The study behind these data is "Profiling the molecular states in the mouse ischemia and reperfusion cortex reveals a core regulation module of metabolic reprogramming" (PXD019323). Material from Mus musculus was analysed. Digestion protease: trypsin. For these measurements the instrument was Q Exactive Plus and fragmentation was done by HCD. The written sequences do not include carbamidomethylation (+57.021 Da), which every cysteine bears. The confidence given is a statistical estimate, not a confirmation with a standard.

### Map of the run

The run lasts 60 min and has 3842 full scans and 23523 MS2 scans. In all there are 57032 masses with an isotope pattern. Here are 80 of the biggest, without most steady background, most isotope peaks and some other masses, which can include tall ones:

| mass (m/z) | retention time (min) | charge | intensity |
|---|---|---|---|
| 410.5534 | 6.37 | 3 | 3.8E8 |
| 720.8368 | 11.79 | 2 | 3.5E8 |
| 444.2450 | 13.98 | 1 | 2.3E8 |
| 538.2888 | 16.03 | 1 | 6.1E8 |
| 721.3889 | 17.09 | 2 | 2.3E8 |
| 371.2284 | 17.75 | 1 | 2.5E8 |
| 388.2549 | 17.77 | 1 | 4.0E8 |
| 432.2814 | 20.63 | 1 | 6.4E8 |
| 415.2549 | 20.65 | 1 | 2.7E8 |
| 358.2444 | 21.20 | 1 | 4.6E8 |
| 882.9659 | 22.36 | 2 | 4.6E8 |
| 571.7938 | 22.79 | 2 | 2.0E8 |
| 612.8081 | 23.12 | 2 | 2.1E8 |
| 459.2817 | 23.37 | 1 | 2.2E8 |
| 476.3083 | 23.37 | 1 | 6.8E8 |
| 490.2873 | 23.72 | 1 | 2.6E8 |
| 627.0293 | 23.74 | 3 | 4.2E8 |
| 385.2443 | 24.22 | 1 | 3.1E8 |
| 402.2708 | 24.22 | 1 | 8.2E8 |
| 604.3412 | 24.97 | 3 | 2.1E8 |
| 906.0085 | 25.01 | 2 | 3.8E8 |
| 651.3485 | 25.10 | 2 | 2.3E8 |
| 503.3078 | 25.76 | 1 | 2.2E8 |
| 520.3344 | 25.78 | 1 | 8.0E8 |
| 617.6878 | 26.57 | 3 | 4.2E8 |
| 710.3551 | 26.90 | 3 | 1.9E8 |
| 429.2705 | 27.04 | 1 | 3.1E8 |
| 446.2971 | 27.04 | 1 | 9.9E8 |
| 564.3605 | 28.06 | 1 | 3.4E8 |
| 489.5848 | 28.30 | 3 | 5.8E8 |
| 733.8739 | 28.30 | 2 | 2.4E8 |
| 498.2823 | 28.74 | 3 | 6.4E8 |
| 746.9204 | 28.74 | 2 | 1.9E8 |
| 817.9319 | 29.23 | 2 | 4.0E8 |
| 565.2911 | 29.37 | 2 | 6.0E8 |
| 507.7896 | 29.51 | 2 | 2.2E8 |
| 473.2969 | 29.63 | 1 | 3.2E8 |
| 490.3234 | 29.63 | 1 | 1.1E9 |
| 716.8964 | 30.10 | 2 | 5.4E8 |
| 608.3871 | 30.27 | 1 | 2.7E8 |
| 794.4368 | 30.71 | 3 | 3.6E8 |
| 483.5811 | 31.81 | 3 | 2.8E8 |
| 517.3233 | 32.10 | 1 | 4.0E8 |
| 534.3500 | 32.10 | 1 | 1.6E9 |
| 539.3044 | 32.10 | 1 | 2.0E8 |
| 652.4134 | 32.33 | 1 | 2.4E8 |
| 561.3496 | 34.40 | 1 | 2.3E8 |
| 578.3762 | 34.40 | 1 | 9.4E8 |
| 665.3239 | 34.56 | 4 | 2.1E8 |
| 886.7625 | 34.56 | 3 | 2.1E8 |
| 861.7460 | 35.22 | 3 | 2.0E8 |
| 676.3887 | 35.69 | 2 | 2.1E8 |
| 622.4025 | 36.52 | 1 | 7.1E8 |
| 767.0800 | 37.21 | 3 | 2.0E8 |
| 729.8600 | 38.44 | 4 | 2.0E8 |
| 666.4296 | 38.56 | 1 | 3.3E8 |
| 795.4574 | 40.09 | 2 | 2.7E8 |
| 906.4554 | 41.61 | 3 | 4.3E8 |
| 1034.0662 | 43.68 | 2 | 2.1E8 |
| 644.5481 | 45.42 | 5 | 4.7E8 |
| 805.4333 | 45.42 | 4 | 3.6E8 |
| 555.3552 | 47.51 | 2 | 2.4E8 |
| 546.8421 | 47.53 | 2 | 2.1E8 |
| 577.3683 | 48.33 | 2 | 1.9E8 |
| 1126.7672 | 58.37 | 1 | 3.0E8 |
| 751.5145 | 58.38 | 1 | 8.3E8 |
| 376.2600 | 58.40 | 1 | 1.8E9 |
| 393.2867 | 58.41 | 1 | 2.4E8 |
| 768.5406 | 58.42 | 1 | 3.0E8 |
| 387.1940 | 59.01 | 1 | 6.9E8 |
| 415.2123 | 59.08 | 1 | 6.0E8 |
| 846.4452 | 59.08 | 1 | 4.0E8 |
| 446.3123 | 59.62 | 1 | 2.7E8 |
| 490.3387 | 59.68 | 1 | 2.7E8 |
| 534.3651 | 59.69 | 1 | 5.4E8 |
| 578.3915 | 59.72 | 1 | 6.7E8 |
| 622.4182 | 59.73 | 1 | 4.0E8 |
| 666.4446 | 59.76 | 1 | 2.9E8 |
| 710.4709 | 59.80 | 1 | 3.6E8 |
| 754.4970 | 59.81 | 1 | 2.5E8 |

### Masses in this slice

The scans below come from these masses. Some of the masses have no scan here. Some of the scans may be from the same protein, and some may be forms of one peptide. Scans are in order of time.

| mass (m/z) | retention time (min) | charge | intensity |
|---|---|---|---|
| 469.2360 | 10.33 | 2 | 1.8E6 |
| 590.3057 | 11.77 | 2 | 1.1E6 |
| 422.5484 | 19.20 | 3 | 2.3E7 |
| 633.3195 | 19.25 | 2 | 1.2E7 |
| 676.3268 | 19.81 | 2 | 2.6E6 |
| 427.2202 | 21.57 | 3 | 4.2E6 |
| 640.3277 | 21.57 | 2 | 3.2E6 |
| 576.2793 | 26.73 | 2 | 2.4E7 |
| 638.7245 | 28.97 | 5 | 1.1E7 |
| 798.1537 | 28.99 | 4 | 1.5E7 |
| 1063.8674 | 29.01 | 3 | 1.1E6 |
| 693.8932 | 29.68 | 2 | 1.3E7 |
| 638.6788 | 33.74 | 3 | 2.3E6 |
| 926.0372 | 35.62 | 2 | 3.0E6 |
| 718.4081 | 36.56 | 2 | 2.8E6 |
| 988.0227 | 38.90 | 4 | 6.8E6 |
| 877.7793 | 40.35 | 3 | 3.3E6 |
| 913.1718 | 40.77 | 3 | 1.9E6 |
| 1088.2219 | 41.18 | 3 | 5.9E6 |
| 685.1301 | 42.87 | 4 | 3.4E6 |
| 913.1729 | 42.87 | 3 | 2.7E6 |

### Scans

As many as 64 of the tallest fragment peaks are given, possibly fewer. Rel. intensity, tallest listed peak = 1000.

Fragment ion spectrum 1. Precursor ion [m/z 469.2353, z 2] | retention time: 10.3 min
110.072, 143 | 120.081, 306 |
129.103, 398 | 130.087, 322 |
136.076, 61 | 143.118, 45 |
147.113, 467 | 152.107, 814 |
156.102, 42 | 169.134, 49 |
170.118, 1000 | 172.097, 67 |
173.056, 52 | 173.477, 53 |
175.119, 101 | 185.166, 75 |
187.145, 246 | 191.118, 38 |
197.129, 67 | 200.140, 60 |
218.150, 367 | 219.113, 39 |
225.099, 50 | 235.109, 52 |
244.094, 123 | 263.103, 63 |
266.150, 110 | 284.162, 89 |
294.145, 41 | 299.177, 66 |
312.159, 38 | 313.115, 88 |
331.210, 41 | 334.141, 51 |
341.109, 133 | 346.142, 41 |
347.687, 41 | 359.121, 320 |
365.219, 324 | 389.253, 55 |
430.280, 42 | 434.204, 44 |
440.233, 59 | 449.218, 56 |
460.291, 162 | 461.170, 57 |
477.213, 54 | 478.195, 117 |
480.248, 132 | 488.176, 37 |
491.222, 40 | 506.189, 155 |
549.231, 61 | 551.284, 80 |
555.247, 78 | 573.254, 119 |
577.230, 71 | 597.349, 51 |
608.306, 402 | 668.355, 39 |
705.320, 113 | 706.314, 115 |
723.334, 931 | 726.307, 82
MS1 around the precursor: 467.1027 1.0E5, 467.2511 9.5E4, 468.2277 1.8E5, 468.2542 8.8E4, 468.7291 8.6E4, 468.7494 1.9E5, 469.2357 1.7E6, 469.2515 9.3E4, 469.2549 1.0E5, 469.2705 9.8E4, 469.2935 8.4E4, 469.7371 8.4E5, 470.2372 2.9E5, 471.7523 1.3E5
Fragment assignments: 120.081: immonium F; 129.103: y1-H2O; 130.087: y1-NH3; 147.113: y1; 173.056: int. DG; 187.145: a1; 191.118: int. FA-CO; 200.140: y2-H2O; 218.150: y2; 219.113: int. FA; 235.109: int. DF-CO; 244.094: int. DGA; 263.103: int. DF; 312.159: b2-H2O; 334.141: int. ADF; 359.121: int. DGAD; 365.219: y3; 480.248: y4; 551.284: y5; 555.247: b5-H2O; 573.254: b5; 608.306: y6; 705.320: y7-H2O; 723.334: y7
Proposed sequence: K(hib)DGADFAK (90%)
From: Fructose-bisphosphate aldolase A (Aldoa, P05064) (or a close relative)

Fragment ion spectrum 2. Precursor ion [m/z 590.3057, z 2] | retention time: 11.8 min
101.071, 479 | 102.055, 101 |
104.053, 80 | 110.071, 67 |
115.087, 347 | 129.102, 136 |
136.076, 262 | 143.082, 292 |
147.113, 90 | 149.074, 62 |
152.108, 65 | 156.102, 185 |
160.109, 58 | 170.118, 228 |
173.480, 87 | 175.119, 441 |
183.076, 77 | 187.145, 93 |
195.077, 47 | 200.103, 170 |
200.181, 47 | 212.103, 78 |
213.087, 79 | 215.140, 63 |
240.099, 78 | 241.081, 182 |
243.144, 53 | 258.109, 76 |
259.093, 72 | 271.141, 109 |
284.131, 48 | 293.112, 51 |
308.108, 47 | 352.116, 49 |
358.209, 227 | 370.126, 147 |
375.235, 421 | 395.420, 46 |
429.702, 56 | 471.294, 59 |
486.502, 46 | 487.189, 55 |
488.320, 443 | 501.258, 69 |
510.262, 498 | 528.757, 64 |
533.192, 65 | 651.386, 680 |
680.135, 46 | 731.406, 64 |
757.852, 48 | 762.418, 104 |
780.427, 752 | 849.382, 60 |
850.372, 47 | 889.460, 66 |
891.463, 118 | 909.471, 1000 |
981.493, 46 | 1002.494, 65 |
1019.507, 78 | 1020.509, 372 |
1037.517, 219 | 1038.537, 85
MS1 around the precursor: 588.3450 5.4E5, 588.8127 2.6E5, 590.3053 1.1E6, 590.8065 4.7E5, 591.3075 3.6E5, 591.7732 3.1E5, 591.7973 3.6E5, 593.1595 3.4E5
Fragment assignments: 101.071: immonium Q; 102.055: immonium E; 115.087: a2; 136.076: immonium Y; 143.082: b2; 175.119: y1; 200.103: int. AQ; 240.099: int. QE-H2O; 241.081: int. EE-H2O; 243.144: a3; 258.109: int. QE; 259.093: int. EE; 271.141: b3; 293.112: int. EY; 358.209: y2-NH3; 375.235: y2; 471.294: y3-NH3; 488.320: y3; 510.262: y7-H2O(2+); 651.386: y4; 762.418: y5-H2O; 780.427: y5; 891.463: y6-H2O; 909.471: y6; 1020.509: y7-NH3
Proposed sequence: AAQEEYIK(lac)R (75%)
From: Fructose-bisphosphate aldolase A (Aldoa, P05064), if the peptide is right

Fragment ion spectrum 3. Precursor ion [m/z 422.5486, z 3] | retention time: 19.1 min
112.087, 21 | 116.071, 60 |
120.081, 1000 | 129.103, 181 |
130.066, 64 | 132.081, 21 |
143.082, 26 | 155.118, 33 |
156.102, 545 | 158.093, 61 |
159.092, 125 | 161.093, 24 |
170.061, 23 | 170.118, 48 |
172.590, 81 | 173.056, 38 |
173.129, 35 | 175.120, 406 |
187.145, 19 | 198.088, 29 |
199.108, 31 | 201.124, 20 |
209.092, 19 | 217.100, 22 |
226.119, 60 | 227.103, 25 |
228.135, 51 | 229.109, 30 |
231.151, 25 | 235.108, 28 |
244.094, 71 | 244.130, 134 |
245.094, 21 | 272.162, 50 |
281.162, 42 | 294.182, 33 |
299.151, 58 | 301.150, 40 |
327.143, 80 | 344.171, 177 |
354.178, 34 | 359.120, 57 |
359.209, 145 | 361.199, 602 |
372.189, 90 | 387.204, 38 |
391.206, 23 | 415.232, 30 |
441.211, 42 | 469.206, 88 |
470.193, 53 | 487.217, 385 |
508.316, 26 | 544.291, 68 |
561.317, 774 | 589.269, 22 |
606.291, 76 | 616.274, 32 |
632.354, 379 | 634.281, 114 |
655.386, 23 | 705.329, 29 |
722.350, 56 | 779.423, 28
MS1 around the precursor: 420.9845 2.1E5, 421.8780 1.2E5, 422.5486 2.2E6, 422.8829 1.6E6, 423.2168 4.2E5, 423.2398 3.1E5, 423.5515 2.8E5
Fragment assignments: 112.087: immonium R-NH3; 120.081: immonium F; 158.093: y1-NH3; 159.092: immonium W; 172.590: y2-NH3(2+); 173.056: int. DG; 175.120: y1; 226.119: b2-H2O; 227.103: b2-NH3; 235.108: b5-H2O(2+); 244.094: int. DGA; 244.130: b2; 272.162: int. AK(lac); 281.162: y3(2+); 301.150: b3; 344.171: y2-NH3; 354.178: b4-H2O; 359.120: int. DGAD; 359.209: int. K(lac)W-CO; 361.199: y2; 372.189: b4; 387.204: int. K(lac)W; 469.206: b5-H2O; 470.193: b5-NH3; 487.217: b5; 544.291: y3-NH3; 561.317: y3; 606.291: a6; 616.274: b6-H2O; 632.354: y4; 634.281: b6; 705.329: b7; 779.423: y5
Proposed sequence: KDGADFAK(lac)WR (90%)
From: Fructose-bisphosphate aldolase A (Aldoa, P05064) (or a close relative)

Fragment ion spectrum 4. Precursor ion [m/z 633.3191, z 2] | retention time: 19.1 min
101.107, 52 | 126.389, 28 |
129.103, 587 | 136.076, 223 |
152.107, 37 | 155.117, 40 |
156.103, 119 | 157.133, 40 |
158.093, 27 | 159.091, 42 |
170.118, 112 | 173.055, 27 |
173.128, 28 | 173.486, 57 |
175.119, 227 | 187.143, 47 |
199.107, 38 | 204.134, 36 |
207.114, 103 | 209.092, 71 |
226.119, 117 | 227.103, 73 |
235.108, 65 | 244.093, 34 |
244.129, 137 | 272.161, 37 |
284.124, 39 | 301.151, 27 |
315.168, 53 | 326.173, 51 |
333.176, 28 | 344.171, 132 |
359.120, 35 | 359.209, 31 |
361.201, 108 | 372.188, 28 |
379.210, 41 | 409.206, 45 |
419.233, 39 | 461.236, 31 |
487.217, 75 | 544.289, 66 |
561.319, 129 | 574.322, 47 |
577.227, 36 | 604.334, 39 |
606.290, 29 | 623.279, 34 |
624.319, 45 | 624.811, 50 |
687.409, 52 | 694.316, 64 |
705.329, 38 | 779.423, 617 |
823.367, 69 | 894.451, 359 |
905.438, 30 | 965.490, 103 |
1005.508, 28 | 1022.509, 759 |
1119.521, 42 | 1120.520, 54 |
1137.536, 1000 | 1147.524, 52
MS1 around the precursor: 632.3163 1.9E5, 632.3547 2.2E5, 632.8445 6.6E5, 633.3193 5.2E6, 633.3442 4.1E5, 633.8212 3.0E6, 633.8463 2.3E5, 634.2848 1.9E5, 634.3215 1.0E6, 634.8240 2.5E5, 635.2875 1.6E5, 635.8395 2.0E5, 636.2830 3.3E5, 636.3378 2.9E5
The same neutral mass as scan 3, in a different charge state and at about the same time. Recurring here: that scan's b3, b4, b5, b7, y1, y2, y3 and y5.
Fragment assignments: 101.107: a1; 158.093: y1-NH3; 159.091: immonium W; 173.055: int. DG; 175.119: y1; 226.119: b2-H2O; 227.103: b2-NH3; 235.108: b5-H2O(2+); 244.093: int. DGA; 244.129: b2; 272.161: int. AK(lac); 284.124: b3-NH3; 301.151: b3; 344.171: y2-NH3; 359.120: int. DGAD; 361.201: y2; 372.188: b4; 419.233: int. FAK(lac); 487.217: b5; 544.289: y3-NH3; 561.319: y3; 624.319: parent-H2O(2+); 624.811: parent-NH3(2+); 705.329: b7; 779.423: y5; 894.451: y6; 905.438: b8; 965.490: y7; 1022.509: y8; 1119.521: y9-H2O; 1120.520: y9-NH3; 1137.536: y9
Proposed sequence: KDGADFAK(lac)WR (90%)
From: Fructose-bisphosphate aldolase A (Aldoa, P05064) (or a close relative)

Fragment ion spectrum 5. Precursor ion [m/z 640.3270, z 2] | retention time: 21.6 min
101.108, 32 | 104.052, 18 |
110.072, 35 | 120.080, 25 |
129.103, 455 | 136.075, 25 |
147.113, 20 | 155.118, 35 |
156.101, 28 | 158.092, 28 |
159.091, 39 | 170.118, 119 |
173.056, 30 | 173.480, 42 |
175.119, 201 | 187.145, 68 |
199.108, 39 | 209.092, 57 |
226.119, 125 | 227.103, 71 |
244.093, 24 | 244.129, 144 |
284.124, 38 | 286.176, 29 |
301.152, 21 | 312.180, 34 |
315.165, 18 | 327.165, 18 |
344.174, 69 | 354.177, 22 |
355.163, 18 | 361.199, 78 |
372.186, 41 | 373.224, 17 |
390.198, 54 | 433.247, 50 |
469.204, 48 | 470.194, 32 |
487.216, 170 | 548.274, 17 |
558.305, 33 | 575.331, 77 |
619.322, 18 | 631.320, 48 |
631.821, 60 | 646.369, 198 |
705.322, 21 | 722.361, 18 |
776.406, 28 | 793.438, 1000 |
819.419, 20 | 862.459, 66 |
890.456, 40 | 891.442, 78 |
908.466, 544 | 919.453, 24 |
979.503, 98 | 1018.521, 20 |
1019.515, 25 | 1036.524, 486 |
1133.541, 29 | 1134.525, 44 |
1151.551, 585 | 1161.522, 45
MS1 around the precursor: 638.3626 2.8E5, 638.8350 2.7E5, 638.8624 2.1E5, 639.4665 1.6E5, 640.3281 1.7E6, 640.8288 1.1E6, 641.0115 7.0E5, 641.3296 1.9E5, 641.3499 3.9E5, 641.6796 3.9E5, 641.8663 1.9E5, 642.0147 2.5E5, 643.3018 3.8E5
Against scan 3, this peptide measures about 14.02 Da heavier. The peaks in common include that scan's b2, b3, b4, b5, b7, y1 and y2. Moved by the same mass: scan 3's y3 to 575.331, y4 to 646.369, y5 to 793.438.
Fragment assignments: 101.108: a1; 120.080: immonium F; 158.092: y1-NH3; 159.091: immonium W; 173.056: int. DG; 175.119: y1; 226.119: b2-H2O; 227.103: b2-NH3; 244.093: int. DGA; 244.129: b2; 284.124: b3-NH3; 286.176: int. AK(hib); 301.152: b3; 344.174: y2-NH3; 354.177: b4-H2O; 355.163: b4-NH3; 361.199: y2; 372.186: b4; 433.247: int. FAK(hib); 469.204: b5-H2O; 470.194: b5-NH3; 487.216: b5; 548.274: int. DFAK(hib); 558.305: y3-NH3; 575.331: y3; 619.322: int. FAK(hib)W; 631.320: parent-H2O(2+); 631.821: parent-H2O(2+) iso1; 646.369: y4; 705.322: b7; 776.406: y5-NH3; 793.438: y5; 890.456: y6-H2O; 891.442: y6-NH3; 908.466: y6; 919.453: b8; 979.503: y7; 1018.521: y8-H2O; 1019.515: y8-H2O iso1; 1036.524: y8; 1133.541: y9-H2O; 1134.525: y9-NH3; 1151.551: y9
Proposed sequence: KDGADFAK(hib)WR (90%)
From: Fructose-bisphosphate aldolase A (Aldoa, P05064) (or a close relative)

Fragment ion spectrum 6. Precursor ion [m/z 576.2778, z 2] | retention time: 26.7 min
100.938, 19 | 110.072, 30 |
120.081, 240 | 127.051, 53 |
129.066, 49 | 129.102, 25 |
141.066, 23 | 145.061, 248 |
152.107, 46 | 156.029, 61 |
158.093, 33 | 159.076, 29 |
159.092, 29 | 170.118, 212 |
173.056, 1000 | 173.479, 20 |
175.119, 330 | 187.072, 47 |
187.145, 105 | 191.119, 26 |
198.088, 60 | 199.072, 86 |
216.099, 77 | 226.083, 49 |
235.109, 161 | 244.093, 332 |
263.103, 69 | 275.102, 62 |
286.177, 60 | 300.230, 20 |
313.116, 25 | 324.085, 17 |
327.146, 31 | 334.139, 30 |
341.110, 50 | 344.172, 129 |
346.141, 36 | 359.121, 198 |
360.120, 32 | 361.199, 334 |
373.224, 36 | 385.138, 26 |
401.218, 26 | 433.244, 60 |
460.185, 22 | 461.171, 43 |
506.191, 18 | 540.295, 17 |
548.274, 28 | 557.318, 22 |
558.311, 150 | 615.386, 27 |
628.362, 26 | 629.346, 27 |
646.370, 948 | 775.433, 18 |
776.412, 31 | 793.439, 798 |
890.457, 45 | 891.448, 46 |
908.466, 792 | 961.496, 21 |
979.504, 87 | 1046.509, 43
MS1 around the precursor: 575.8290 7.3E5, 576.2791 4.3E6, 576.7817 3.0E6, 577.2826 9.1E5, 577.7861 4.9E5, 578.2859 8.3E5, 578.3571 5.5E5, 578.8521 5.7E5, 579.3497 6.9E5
Relative to scan 5, this peptide measures about 128.10 Da lighter. The peaks in common include scan 5's y1, y2, y4, y5, y6 and y7. Shifted by that mass: scan 5's b3 to 173.056 (b2 here), b4 to 244.093 (b3 here), b5 to 359.121 (b4 here).
Fragment assignments: 120.081: immonium F; 129.066: int. GA; 145.061: a2; 158.093: y1-NH3; 159.076: int. AD-CO; 159.092: immonium W; 173.056: b2; 175.119: y1; 187.072: int. AD; 216.099: a3; 226.083: b3-H2O; 235.109: int. DF-CO; 244.093: b3; 263.103: int. DF; 286.177: int. AK(hib); 334.139: int. ADF; 341.110: b4-H2O; 344.172: y2-NH3; 359.121: b4; 361.199: y2; 373.224: int. K(hib)W-CO; 401.218: int. K(hib)W; 433.244: int. FAK(hib); 506.191: b5; 548.274: int. DFAK(hib); 557.318: y3-H2O; 558.311: y3-NH3; 628.362: y4-H2O; 629.346: y4-NH3; 646.370: y4; 776.412: y5-NH3; 793.439: y5; 890.457: y6-H2O; 908.466: y6; 961.496: y7-H2O; 979.504: y7
Proposed sequence: DGADFAK(hib)WR (90%)
From: Fructose-bisphosphate aldolase A (Aldoa, P05064) (or a close relative)

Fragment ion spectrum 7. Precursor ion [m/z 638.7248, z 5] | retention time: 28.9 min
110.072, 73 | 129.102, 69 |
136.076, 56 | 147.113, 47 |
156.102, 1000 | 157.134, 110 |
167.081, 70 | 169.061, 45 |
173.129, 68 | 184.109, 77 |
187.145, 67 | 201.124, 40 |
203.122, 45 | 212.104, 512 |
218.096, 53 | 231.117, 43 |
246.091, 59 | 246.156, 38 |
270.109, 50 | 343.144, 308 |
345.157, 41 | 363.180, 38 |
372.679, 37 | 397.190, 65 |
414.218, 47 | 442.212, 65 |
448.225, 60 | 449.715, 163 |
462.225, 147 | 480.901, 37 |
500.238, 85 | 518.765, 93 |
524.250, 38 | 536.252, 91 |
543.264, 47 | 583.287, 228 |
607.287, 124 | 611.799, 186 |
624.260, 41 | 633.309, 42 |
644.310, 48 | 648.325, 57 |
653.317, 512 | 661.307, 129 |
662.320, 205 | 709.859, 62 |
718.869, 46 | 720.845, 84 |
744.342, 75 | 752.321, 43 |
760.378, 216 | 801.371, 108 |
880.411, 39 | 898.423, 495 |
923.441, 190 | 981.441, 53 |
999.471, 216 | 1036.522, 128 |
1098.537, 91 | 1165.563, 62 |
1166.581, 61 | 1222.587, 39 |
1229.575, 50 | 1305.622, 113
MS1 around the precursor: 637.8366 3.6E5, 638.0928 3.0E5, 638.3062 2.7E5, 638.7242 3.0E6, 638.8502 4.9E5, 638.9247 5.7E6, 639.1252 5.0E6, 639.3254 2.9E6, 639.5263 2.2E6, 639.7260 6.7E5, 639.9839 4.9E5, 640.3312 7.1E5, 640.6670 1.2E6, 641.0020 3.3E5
Fragment assignments: 110.072: immonium H; 129.102: y1-H2O; 136.076: immonium Y; 147.113: y1; 157.134: a2; 173.129: int. LS-CO; 184.109: int. PN-CO; 201.124: int. LS; 203.122: int. MV-CO; 212.104: int. PN; 218.096: int. NM-CO; 231.117: int. MV; 246.091: int. NM; 343.144: int. PNM; 363.180: int. PGHA; 372.679: y6(2+); 442.212: int. PNMV; 449.715: y8(2+); 462.225: b8(2+); 480.901: y13(3+); 500.238: y9(2+); 518.765: b9(2+); 524.250: b5; 536.252: y4; 543.264: int. K(lac)PNM; 583.287: b10(2+); 607.287: y5; 611.799: b11(2+); 624.260: int. PGHACT; 633.309: a6; 653.317: b12-H2O(2+); 661.307: b6; 662.320: b12(2+); 709.859: b13-H2O(2+); 718.869: b13(2+); 720.845: y13(2+); 744.342: y6; 760.378: b7; 801.371: y7; 880.411: y8-H2O; 898.423: y8; 923.441: b8; 999.471: y9; 1036.522: b9; 1098.537: y10; 1165.563: b10; 1222.587: b11; 1229.575: y11; 1305.622: b12-H2O
Proposed sequence: ALSDHHVYLEGTLLK(lac)PNMVTPGHACTQK (90%)
From: Fructose-bisphosphate aldolase A (Aldoa, P05064)

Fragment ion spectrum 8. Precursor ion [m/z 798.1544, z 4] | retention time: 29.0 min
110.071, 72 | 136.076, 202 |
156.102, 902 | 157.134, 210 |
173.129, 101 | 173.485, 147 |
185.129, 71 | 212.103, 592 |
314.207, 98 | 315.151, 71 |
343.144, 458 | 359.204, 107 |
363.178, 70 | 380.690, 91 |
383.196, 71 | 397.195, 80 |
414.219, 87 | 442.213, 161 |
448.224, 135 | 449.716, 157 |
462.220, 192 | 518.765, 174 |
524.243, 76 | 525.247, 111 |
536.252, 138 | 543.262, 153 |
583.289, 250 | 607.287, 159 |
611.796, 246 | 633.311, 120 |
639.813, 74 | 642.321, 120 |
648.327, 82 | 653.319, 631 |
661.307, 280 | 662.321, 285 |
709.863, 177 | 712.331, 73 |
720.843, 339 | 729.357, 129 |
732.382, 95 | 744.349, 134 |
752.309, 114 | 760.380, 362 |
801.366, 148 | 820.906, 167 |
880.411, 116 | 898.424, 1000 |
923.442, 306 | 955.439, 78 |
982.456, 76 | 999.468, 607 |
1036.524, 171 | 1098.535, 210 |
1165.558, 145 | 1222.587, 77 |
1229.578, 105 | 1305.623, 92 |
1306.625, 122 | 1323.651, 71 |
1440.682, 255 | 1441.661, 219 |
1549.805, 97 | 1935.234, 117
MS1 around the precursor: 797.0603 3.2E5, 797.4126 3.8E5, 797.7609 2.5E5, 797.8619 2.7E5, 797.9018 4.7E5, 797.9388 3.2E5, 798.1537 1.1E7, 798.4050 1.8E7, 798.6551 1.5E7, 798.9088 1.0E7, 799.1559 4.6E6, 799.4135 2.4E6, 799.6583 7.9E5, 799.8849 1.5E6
Same neutral mass as scan 7, in a different charge state and at about the same time. Shared peaks include scan 7's y6, y7, y8, y8(2+), y9, y10, y11 and y13(2+).
Fragment assignments: 110.071: immonium H; 136.076: immonium Y; 157.134: a2; 185.129: b2; 212.103: int. PN; 314.207: int. LK(lac); 343.144: int. PNM; 363.178: int. PGHA; 380.690: b7(2+); 442.213: int. PNMV; 449.716: y8(2+); 462.220: b8(2+); 518.765: b9(2+); 524.243: b5; 536.252: y4; 543.262: int. K(lac)PNM; 583.289: b10(2+); 607.287: y5; 611.796: b11(2+); 633.311: a6; 653.319: b12-H2O(2+); 661.307: b6; 662.321: b12(2+); 709.863: b13-H2O(2+); 712.331: y13-NH3(2+); 720.843: y13(2+); 732.382: a7; 744.349: y6; 760.380: b7; 801.366: y7; 820.906: y14(2+); 880.411: y8-H2O; 898.424: y8; 923.442: b8; 982.456: y9-NH3; 999.468: y9; 1036.524: b9; 1098.535: y10; 1165.558: b10; 1222.587: b11; 1229.578: y11; 1305.623: b12-H2O; 1306.625: b12-H2O iso1; 1323.651: b12; 1440.682: y13; 1549.805: b14
Proposed sequence: ALSDHHVYLEGTLLK(lac)PNMVTPGHACTQK (90%)
From: Fructose-bisphosphate aldolase A (Aldoa, P05064)

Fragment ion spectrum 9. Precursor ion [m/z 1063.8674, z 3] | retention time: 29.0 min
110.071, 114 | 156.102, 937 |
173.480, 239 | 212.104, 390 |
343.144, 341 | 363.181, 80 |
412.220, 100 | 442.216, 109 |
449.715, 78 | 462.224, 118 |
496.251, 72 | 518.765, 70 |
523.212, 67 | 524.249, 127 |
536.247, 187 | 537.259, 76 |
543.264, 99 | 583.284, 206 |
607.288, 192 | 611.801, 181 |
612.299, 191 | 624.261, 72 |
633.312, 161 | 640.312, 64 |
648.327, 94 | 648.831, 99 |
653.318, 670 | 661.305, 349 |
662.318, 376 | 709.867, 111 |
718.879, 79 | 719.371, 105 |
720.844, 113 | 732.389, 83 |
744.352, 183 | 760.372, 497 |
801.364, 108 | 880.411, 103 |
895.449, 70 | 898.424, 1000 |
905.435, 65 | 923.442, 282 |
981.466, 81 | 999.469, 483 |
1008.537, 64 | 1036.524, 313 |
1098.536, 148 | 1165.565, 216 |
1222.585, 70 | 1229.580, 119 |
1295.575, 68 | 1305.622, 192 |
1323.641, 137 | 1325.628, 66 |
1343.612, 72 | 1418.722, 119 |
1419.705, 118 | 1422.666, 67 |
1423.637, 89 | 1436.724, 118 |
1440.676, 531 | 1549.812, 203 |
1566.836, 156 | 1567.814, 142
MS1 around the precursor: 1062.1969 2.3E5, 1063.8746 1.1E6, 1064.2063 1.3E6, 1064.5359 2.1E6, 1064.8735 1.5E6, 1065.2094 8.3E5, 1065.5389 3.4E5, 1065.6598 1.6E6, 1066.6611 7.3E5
The same neutral mass as scan 7, at another charge and at about the same time. The peaks in common include that scan's y6, y7, y8, y8(2+), y9, y10, y11 and y13(2+).
Fragment assignments: 110.071: immonium H; 212.104: int. PN; 343.144: int. PNM; 363.181: int. PGHA; 412.220: int. K(lac)PN; 442.216: int. PNMV; 449.715: y8(2+); 462.224: b8(2+); 496.251: a5; 518.765: b9(2+); 523.212: int. PGHAC; 524.249: b5; 536.247: y4; 537.259: int. HHVY; 543.264: int. K(lac)PNM; 583.284: b10(2+); 607.288: y5; 611.801: b11(2+); 612.299: b11(2+) iso1; 624.261: int. PGHACT; 633.312: a6; 640.312: int. PNMVTP; 653.318: b12-H2O(2+); 661.305: b6; 662.318: b12(2+); 709.867: b13-H2O(2+); 720.844: y13(2+); 744.352: y6; 760.372: b7; 801.364: y7; 880.411: y8-H2O; 895.449: a8; 898.424: y8; 905.435: b8-H2O; 923.442: b8; 981.466: y9-H2O; 999.469: y9; 1036.524: b9; 1098.536: y10; 1165.565: b10; 1222.585: b11; 1229.580: y11; 1305.622: b12-H2O; 1323.641: b12; 1325.628: y12-H2O; 1343.612: y12; 1418.722: b13-H2O; 1422.666: y13-H2O; 1423.637: y13-NH3; 1436.724: b13; 1440.676: y13; 1549.812: b14
Proposed sequence: ALSDHHVYLEGTLLK(lac)PNMVTPGHACTQK (90%)
From: Fructose-bisphosphate aldolase A (Aldoa, P05064)

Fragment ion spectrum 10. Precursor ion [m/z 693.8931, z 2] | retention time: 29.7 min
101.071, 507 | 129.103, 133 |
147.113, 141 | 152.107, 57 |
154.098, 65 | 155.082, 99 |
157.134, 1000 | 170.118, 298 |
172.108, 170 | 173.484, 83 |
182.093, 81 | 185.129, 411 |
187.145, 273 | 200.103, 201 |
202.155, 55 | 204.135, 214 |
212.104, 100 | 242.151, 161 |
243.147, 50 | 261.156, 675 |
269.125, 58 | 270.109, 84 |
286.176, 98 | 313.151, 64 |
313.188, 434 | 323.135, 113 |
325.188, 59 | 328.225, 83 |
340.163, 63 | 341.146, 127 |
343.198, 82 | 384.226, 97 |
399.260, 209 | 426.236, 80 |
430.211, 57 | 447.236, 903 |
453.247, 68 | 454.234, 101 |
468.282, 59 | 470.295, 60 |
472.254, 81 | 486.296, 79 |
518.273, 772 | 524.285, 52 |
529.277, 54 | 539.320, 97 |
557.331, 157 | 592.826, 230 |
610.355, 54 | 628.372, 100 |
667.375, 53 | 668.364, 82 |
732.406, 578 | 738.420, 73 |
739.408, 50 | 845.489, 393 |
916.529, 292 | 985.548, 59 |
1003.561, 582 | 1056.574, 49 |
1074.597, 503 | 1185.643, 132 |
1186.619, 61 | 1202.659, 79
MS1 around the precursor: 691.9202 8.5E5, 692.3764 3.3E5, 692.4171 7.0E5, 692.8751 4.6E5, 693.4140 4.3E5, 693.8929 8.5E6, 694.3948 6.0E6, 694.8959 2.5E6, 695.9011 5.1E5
Fragment assignments: 101.071: immonium Q; 129.103: y1-H2O; 147.113: y1; 157.134: a2; 172.108: int. QA-CO; 185.129: b2; 200.103: int. QA; 204.135: y2; 242.151: int. LQ; 243.147: y3-H2O; 261.156: y3; 286.176: int. K(hib)A; 313.188: b3; 328.225: int. LK(hib); 343.198: int. ASAL; 384.226: b4; 399.260: int. ALK(hib); 430.211: y4-NH3; 447.236: y4; 453.247: b5-H2O; 454.234: b5-NH3; 470.295: int. ALK(hib)A; 472.254: int. K(hib)AW; 486.296: int. SALK(hib); 518.273: y5; 524.285: b6-H2O; 529.277: int. K(hib)AWG; 592.826: y11-H2O(2+); 732.406: y6; 845.489: y7; 916.529: y8; 985.548: y9-H2O; 1003.561: y9; 1074.597: y10; 1202.659: y11
Proposed sequence: ALQASALK(hib)AWGGK (90%)
From: Fructose-bisphosphate aldolase A (Aldoa, P05064)

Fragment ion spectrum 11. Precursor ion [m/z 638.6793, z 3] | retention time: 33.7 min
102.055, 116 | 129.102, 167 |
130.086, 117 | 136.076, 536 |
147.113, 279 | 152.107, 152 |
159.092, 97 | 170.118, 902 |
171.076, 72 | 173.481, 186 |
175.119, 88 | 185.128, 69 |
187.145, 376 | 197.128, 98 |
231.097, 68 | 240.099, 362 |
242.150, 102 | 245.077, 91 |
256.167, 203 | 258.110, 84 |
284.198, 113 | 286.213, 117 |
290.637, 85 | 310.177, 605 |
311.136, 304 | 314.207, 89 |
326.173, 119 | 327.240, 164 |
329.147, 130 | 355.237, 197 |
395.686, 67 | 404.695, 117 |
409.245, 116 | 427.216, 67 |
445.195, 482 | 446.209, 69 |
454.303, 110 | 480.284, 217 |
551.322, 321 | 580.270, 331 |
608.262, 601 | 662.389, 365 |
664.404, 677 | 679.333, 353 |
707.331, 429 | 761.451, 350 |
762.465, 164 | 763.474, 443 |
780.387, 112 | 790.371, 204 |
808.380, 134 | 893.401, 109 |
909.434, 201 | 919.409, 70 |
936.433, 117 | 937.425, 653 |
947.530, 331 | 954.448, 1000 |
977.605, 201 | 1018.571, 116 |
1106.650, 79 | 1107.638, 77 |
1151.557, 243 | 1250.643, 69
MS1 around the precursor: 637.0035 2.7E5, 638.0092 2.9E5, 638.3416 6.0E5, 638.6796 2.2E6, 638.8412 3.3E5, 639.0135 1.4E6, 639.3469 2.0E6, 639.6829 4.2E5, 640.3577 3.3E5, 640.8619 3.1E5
Fragment assignments: 102.055: immonium E; 129.102: y1-H2O; 130.086: y1-NH3; 136.076: immonium Y; 147.113: y1; 185.128: int. LA; 231.097: int. TE; 242.150: int. AAV; 256.167: int. LAA; 284.198: int. VLA; 286.213: int. K(hib)V-CO; 310.177: y2; 314.207: int. K(hib)V; 355.237: int. VLAA; 395.686: b6-H2O(2+); 404.695: b6(2+); 409.245: y3; 445.195: b3; 480.284: y4; 551.322: y5; 580.270: a4; 608.262: b4; 664.404: y6; 679.333: a5; 707.331: b5; 763.474: y7; 780.387: a6; 790.371: b6-H2O; 808.380: b6; 909.434: a7; 919.409: b7-H2O; 937.425: b7; 977.605: y8; 1106.650: y9; 1151.557: b8
Proposed sequence: RCQYVTEK(hib)VLAAVYK (90%)
From: Fructose-bisphosphate aldolase A (Aldoa, P05064) (or a close relative)

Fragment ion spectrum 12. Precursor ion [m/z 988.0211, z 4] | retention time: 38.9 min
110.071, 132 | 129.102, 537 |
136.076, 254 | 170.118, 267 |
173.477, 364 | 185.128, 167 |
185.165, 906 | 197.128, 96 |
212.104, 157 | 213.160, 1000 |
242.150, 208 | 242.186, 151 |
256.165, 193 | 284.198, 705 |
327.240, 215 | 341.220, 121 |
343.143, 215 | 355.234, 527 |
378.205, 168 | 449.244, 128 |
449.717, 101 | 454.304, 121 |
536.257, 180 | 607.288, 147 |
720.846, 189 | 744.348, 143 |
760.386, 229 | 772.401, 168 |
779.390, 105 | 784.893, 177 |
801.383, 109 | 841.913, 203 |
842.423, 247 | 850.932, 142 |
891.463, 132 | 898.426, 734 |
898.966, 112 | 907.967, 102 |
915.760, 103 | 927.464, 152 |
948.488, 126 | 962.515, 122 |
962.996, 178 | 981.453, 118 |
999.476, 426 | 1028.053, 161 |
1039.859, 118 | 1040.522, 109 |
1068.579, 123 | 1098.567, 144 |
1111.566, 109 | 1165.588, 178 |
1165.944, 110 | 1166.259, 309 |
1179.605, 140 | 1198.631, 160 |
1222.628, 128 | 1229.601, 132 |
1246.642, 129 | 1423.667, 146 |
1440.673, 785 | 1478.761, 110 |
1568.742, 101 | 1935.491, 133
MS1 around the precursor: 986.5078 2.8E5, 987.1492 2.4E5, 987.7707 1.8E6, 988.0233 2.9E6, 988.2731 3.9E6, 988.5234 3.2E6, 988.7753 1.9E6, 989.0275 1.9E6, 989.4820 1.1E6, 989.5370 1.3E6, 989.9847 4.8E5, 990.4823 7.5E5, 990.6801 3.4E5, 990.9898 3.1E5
Fragment assignments: 110.071: immonium H; 129.102: y1-H2O; 136.076: immonium Y; 185.128: int. LA; 185.165: a2; 212.104: int. PN; 213.160: b2; 242.150: int. AAV; 242.186: int. LK; 256.165: int. LAA; 284.198: b3; 327.240: a4; 343.143: int. PNM; 355.234: b4; 378.205: int. YK(hib); 449.244: int. YK(hib)A; 449.717: y8(2+); 454.304: b5; 536.257: y4; 607.288: y5; 720.846: y13(2+); 744.348: y6; 784.893: y14(2+); 801.383: y7; 898.426: y8; 948.488: y17(2+); 981.453: y9-H2O; 999.476: y9; 1039.859: y28(3+); 1068.579: b19-H2O(2+); 1165.588: y30(3+); 1179.605: y21(2+); 1198.631: y31(3+); 1229.601: y11; 1423.667: y13-NH3; 1440.673: y13; 1568.742: y14
Proposed sequence: VLAAVYK(hib)ALSDHHVYLEGTLLKPNMVTPGHACTQK selected as M+1 (40%)
From: Fructose-bisphosphate aldolase A (Aldoa, P05064), if the peptide is right

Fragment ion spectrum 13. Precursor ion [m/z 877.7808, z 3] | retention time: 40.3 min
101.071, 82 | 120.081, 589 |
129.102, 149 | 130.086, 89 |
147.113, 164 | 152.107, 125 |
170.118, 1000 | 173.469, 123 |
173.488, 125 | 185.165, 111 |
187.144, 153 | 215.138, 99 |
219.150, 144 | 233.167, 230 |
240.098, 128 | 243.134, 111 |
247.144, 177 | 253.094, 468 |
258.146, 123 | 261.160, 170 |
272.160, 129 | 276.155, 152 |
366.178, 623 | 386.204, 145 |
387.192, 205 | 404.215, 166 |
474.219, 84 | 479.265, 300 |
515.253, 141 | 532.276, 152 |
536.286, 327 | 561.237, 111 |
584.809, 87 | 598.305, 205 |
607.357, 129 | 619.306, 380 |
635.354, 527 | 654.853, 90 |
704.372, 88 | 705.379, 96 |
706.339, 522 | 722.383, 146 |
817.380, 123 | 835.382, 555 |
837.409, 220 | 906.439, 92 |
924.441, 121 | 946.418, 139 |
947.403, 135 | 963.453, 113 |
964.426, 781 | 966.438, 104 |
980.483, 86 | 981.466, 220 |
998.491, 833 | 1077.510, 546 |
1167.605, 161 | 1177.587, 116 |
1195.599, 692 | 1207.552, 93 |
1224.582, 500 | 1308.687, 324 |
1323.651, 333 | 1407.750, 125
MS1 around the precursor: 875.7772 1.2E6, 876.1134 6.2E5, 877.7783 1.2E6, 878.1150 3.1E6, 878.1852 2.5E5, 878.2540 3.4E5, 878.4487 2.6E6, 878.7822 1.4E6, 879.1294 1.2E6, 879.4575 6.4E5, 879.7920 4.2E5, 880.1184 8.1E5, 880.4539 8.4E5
Fragment assignments: none made
Proposed sequence: not identified

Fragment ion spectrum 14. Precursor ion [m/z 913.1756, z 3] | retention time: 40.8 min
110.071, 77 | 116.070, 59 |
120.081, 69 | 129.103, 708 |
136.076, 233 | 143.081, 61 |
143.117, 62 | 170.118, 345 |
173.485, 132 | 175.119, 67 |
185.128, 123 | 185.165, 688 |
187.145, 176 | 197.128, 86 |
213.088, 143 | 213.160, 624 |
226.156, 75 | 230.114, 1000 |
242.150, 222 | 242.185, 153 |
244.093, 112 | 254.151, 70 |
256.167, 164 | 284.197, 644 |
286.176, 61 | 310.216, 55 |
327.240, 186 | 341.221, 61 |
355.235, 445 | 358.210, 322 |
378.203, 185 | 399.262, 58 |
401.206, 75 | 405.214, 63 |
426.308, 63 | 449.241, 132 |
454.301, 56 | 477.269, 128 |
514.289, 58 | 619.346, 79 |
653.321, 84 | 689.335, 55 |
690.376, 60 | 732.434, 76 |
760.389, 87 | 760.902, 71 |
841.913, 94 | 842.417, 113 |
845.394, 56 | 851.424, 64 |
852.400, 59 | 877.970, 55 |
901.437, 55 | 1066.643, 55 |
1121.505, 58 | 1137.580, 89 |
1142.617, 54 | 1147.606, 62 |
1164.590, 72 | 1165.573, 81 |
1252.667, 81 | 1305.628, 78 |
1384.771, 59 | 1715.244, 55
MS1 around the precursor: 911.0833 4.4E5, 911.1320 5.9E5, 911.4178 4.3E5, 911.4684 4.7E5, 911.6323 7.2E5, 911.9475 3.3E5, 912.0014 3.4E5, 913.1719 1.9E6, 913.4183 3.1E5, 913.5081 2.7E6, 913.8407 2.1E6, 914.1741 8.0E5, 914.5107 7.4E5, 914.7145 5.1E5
Fragment assignments: 110.071: immonium H; 136.076: immonium Y; 143.081: int. AA; 185.128: int. LA; 185.165: a2; 213.088: y2-NH3; 213.160: b2; 230.114: y2; 242.150: int. AAV; 256.167: int. LAA; 284.197: b3; 327.240: a4; 355.235: b4; 401.206: int. LEGT; 405.214: int. AAVY; 426.308: a5; 454.301: b5
Proposed sequence: VLAAVYKALSDHHVYLEGTLLK(hib)PN (25%); or VLAAVYK(hib)ALSDHHVYLEGTLLKPN (15%)
The doubt is over which residue is modified.
From: Fructose-bisphosphate aldolase A (Aldoa, P05064) (or a close relative), if the peptide is right

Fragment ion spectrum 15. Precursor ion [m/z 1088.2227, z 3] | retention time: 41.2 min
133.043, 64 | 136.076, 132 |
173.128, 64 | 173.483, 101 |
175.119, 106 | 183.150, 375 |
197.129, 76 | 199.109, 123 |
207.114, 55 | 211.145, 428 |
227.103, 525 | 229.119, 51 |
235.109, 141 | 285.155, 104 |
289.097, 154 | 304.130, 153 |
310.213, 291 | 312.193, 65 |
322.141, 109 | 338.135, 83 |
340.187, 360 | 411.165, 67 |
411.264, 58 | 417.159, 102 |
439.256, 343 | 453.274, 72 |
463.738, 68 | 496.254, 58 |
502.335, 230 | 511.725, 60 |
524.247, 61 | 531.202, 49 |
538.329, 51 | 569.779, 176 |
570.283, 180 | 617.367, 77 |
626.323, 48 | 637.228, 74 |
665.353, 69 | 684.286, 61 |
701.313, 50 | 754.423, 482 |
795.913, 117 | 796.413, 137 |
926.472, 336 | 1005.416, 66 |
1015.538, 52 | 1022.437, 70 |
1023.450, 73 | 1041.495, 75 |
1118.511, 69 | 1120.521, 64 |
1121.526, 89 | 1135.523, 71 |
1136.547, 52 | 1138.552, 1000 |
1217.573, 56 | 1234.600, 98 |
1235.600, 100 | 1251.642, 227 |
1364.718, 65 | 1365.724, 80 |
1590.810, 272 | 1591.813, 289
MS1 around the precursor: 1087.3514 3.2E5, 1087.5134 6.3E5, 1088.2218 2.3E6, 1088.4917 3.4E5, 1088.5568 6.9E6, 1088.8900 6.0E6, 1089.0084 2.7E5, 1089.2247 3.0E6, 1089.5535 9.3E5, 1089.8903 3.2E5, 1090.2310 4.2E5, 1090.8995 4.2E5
Fragment assignments: 133.043: immonium C(cam); 136.076: immonium Y; 175.119: y1; 183.150: int. PI-CO; 197.129: int. VP; 199.109: int. EP-CO; 207.114: a2; 211.145: int. PI; 227.103: int. EP; 229.119: int. VE; 235.109: b2; 285.155: int. NGI; 289.097: int. CQ; 304.130: b3-H2O; 310.213: int. IVP; 322.141: b3; 340.187: int. PEI; 417.159: int. CQQ; 439.256: int. PIVE; 453.274: int. PEIL; 463.738: y7(2+); 502.335: y3; 531.202: int. CQQN; 569.779: y9(2+); 570.283: y9(2+) iso1; 617.367: y4; 626.323: y10(2+); 665.353: int. PIVEPE; 754.423: y5; 795.913: y13(2+); 796.413: y13(2+) iso1; 926.472: y7; 1005.416: b9-NH3; 1022.437: b9; 1041.495: y8; 1121.526: y9-NH3; 1135.523: b10; 1138.552: y9; 1217.573: b11-NH3; 1234.600: b11; 1235.600: b11 iso1; 1251.642: y10; 1364.718: y11; 1365.724: y11 iso1; 1590.810: y13; 1591.813: y13 iso1
Proposed sequence: YASICQQNGIVPIVEPEILPDGDHDLK(hib)R (90%)
From: Fructose-bisphosphate aldolase A (Aldoa, P05064) (or a close relative)

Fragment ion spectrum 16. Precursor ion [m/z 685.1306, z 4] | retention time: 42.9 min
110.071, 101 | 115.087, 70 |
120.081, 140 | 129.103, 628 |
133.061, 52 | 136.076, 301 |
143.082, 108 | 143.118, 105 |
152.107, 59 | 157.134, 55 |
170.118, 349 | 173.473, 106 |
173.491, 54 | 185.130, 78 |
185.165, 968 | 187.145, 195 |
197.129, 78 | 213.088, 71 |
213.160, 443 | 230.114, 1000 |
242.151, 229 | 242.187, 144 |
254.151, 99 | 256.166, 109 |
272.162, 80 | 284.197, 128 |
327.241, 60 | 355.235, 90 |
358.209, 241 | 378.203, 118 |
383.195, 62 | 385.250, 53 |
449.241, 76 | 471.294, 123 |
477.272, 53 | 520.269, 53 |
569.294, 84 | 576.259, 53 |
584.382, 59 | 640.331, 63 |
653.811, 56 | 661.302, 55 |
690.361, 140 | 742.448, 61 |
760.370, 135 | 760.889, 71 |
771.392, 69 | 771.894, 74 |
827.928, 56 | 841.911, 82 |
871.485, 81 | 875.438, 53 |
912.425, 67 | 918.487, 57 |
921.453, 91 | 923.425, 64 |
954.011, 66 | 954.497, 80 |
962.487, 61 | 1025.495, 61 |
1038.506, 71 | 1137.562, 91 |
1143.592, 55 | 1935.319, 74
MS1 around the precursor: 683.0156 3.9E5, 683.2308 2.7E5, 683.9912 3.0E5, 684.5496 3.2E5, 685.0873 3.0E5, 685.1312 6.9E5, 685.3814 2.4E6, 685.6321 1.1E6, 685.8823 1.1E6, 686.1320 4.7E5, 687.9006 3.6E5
Fragment assignments: 110.071: immonium H; 115.087: int. AA-CO; 133.061: y1; 136.076: immonium Y; 143.082: int. AA; 157.134: int. LA-CO; 185.130: int. LA; 185.165: a2; 213.088: y2-NH3; 213.160: b2; 230.114: y2; 242.151: int. AAV; 242.187: int. LK; 254.151: int. ALS-H2O; 256.166: int. LAA; 272.162: int. ALS; 284.197: b3; 327.241: a4; 355.235: b4; 358.209: y3; 378.203: int. YK(hib); 449.241: int. YK(hib)A; 471.294: y4; 477.272: int. VYK(hib); 584.382: y5; 742.448: y7; 871.485: y8; 918.487: y16(2+); 954.011: y17(2+)
Proposed sequence: VLAAVYK(hib)ALSDHHVYLEGTLLKPN (90%)
From: Fructose-bisphosphate aldolase A (Aldoa, P05064) (or a close relative)

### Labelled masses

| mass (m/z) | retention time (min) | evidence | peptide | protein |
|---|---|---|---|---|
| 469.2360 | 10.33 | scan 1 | K(hib)DGADFAK | Aldoa (or a close relative) |
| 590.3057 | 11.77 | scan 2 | AAQEEYIK(lac)R (uncertain) | Aldoa, if the peptide is right |
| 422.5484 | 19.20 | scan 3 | KDGADFAK(lac)WR | Aldoa (or a close relative) |
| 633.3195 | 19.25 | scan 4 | KDGADFAK(lac)WR | Aldoa (or a close relative) |
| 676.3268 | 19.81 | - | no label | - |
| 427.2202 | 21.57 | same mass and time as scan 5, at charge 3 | KDGADFAK(hib)WR | Aldoa (or a close relative) |
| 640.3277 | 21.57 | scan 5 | KDGADFAK(hib)WR | Aldoa (or a close relative) |
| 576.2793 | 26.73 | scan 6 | DGADFAK(hib)WR | Aldoa (or a close relative) |
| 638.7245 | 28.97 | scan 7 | ALSDHHVYLEGTLLK(lac)PNMVTPGHACTQK | Aldoa |
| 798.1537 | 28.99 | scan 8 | ALSDHHVYLEGTLLK(lac)PNMVTPGHACTQK | Aldoa |
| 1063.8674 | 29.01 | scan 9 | ALSDHHVYLEGTLLK(lac)PNMVTPGHACTQK | Aldoa |
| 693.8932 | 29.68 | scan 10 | ALQASALK(hib)AWGGK | Aldoa |
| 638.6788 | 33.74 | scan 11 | RCQYVTEK(hib)VLAAVYK | Aldoa (or a close relative) |
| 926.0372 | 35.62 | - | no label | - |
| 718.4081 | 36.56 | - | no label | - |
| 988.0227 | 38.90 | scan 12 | VLAAVYK(hib)ALSDHHVYLEGTLLKPNMVTPGHACTQK selected as M+1 (only a guess) | Aldoa, if the peptide is right |
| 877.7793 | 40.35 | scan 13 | no label | - |
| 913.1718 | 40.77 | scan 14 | VLAAVYKALSDHHVYLEGTLLK(hib)PN (only a guess) | Aldoa (or a close relative), if the peptide is right |
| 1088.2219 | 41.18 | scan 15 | YASICQQNGIVPIVEPEILPDGDHDLK(hib)R | Aldoa (or a close relative) |
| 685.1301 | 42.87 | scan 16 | VLAAVYK(hib)ALSDHHVYLEGTLLKPN | Aldoa (or a close relative) |
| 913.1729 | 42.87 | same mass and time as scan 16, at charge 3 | VLAAVYK(hib)ALSDHHVYLEGTLLKPN | Aldoa (or a close relative) |

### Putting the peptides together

- Scans 1, 3, 4, 5, 6, 7, 8, 9, 10, 11, 15 and 16: 8 peptides of Fructose-bisphosphate aldolase A (Aldoa, P05064). These scans cover residues 140-149, 174-243 and 305-317 of its 364 residues. 6 of the peptides could also come from a close relative. Scans 2, 12 and 14 may belong here too.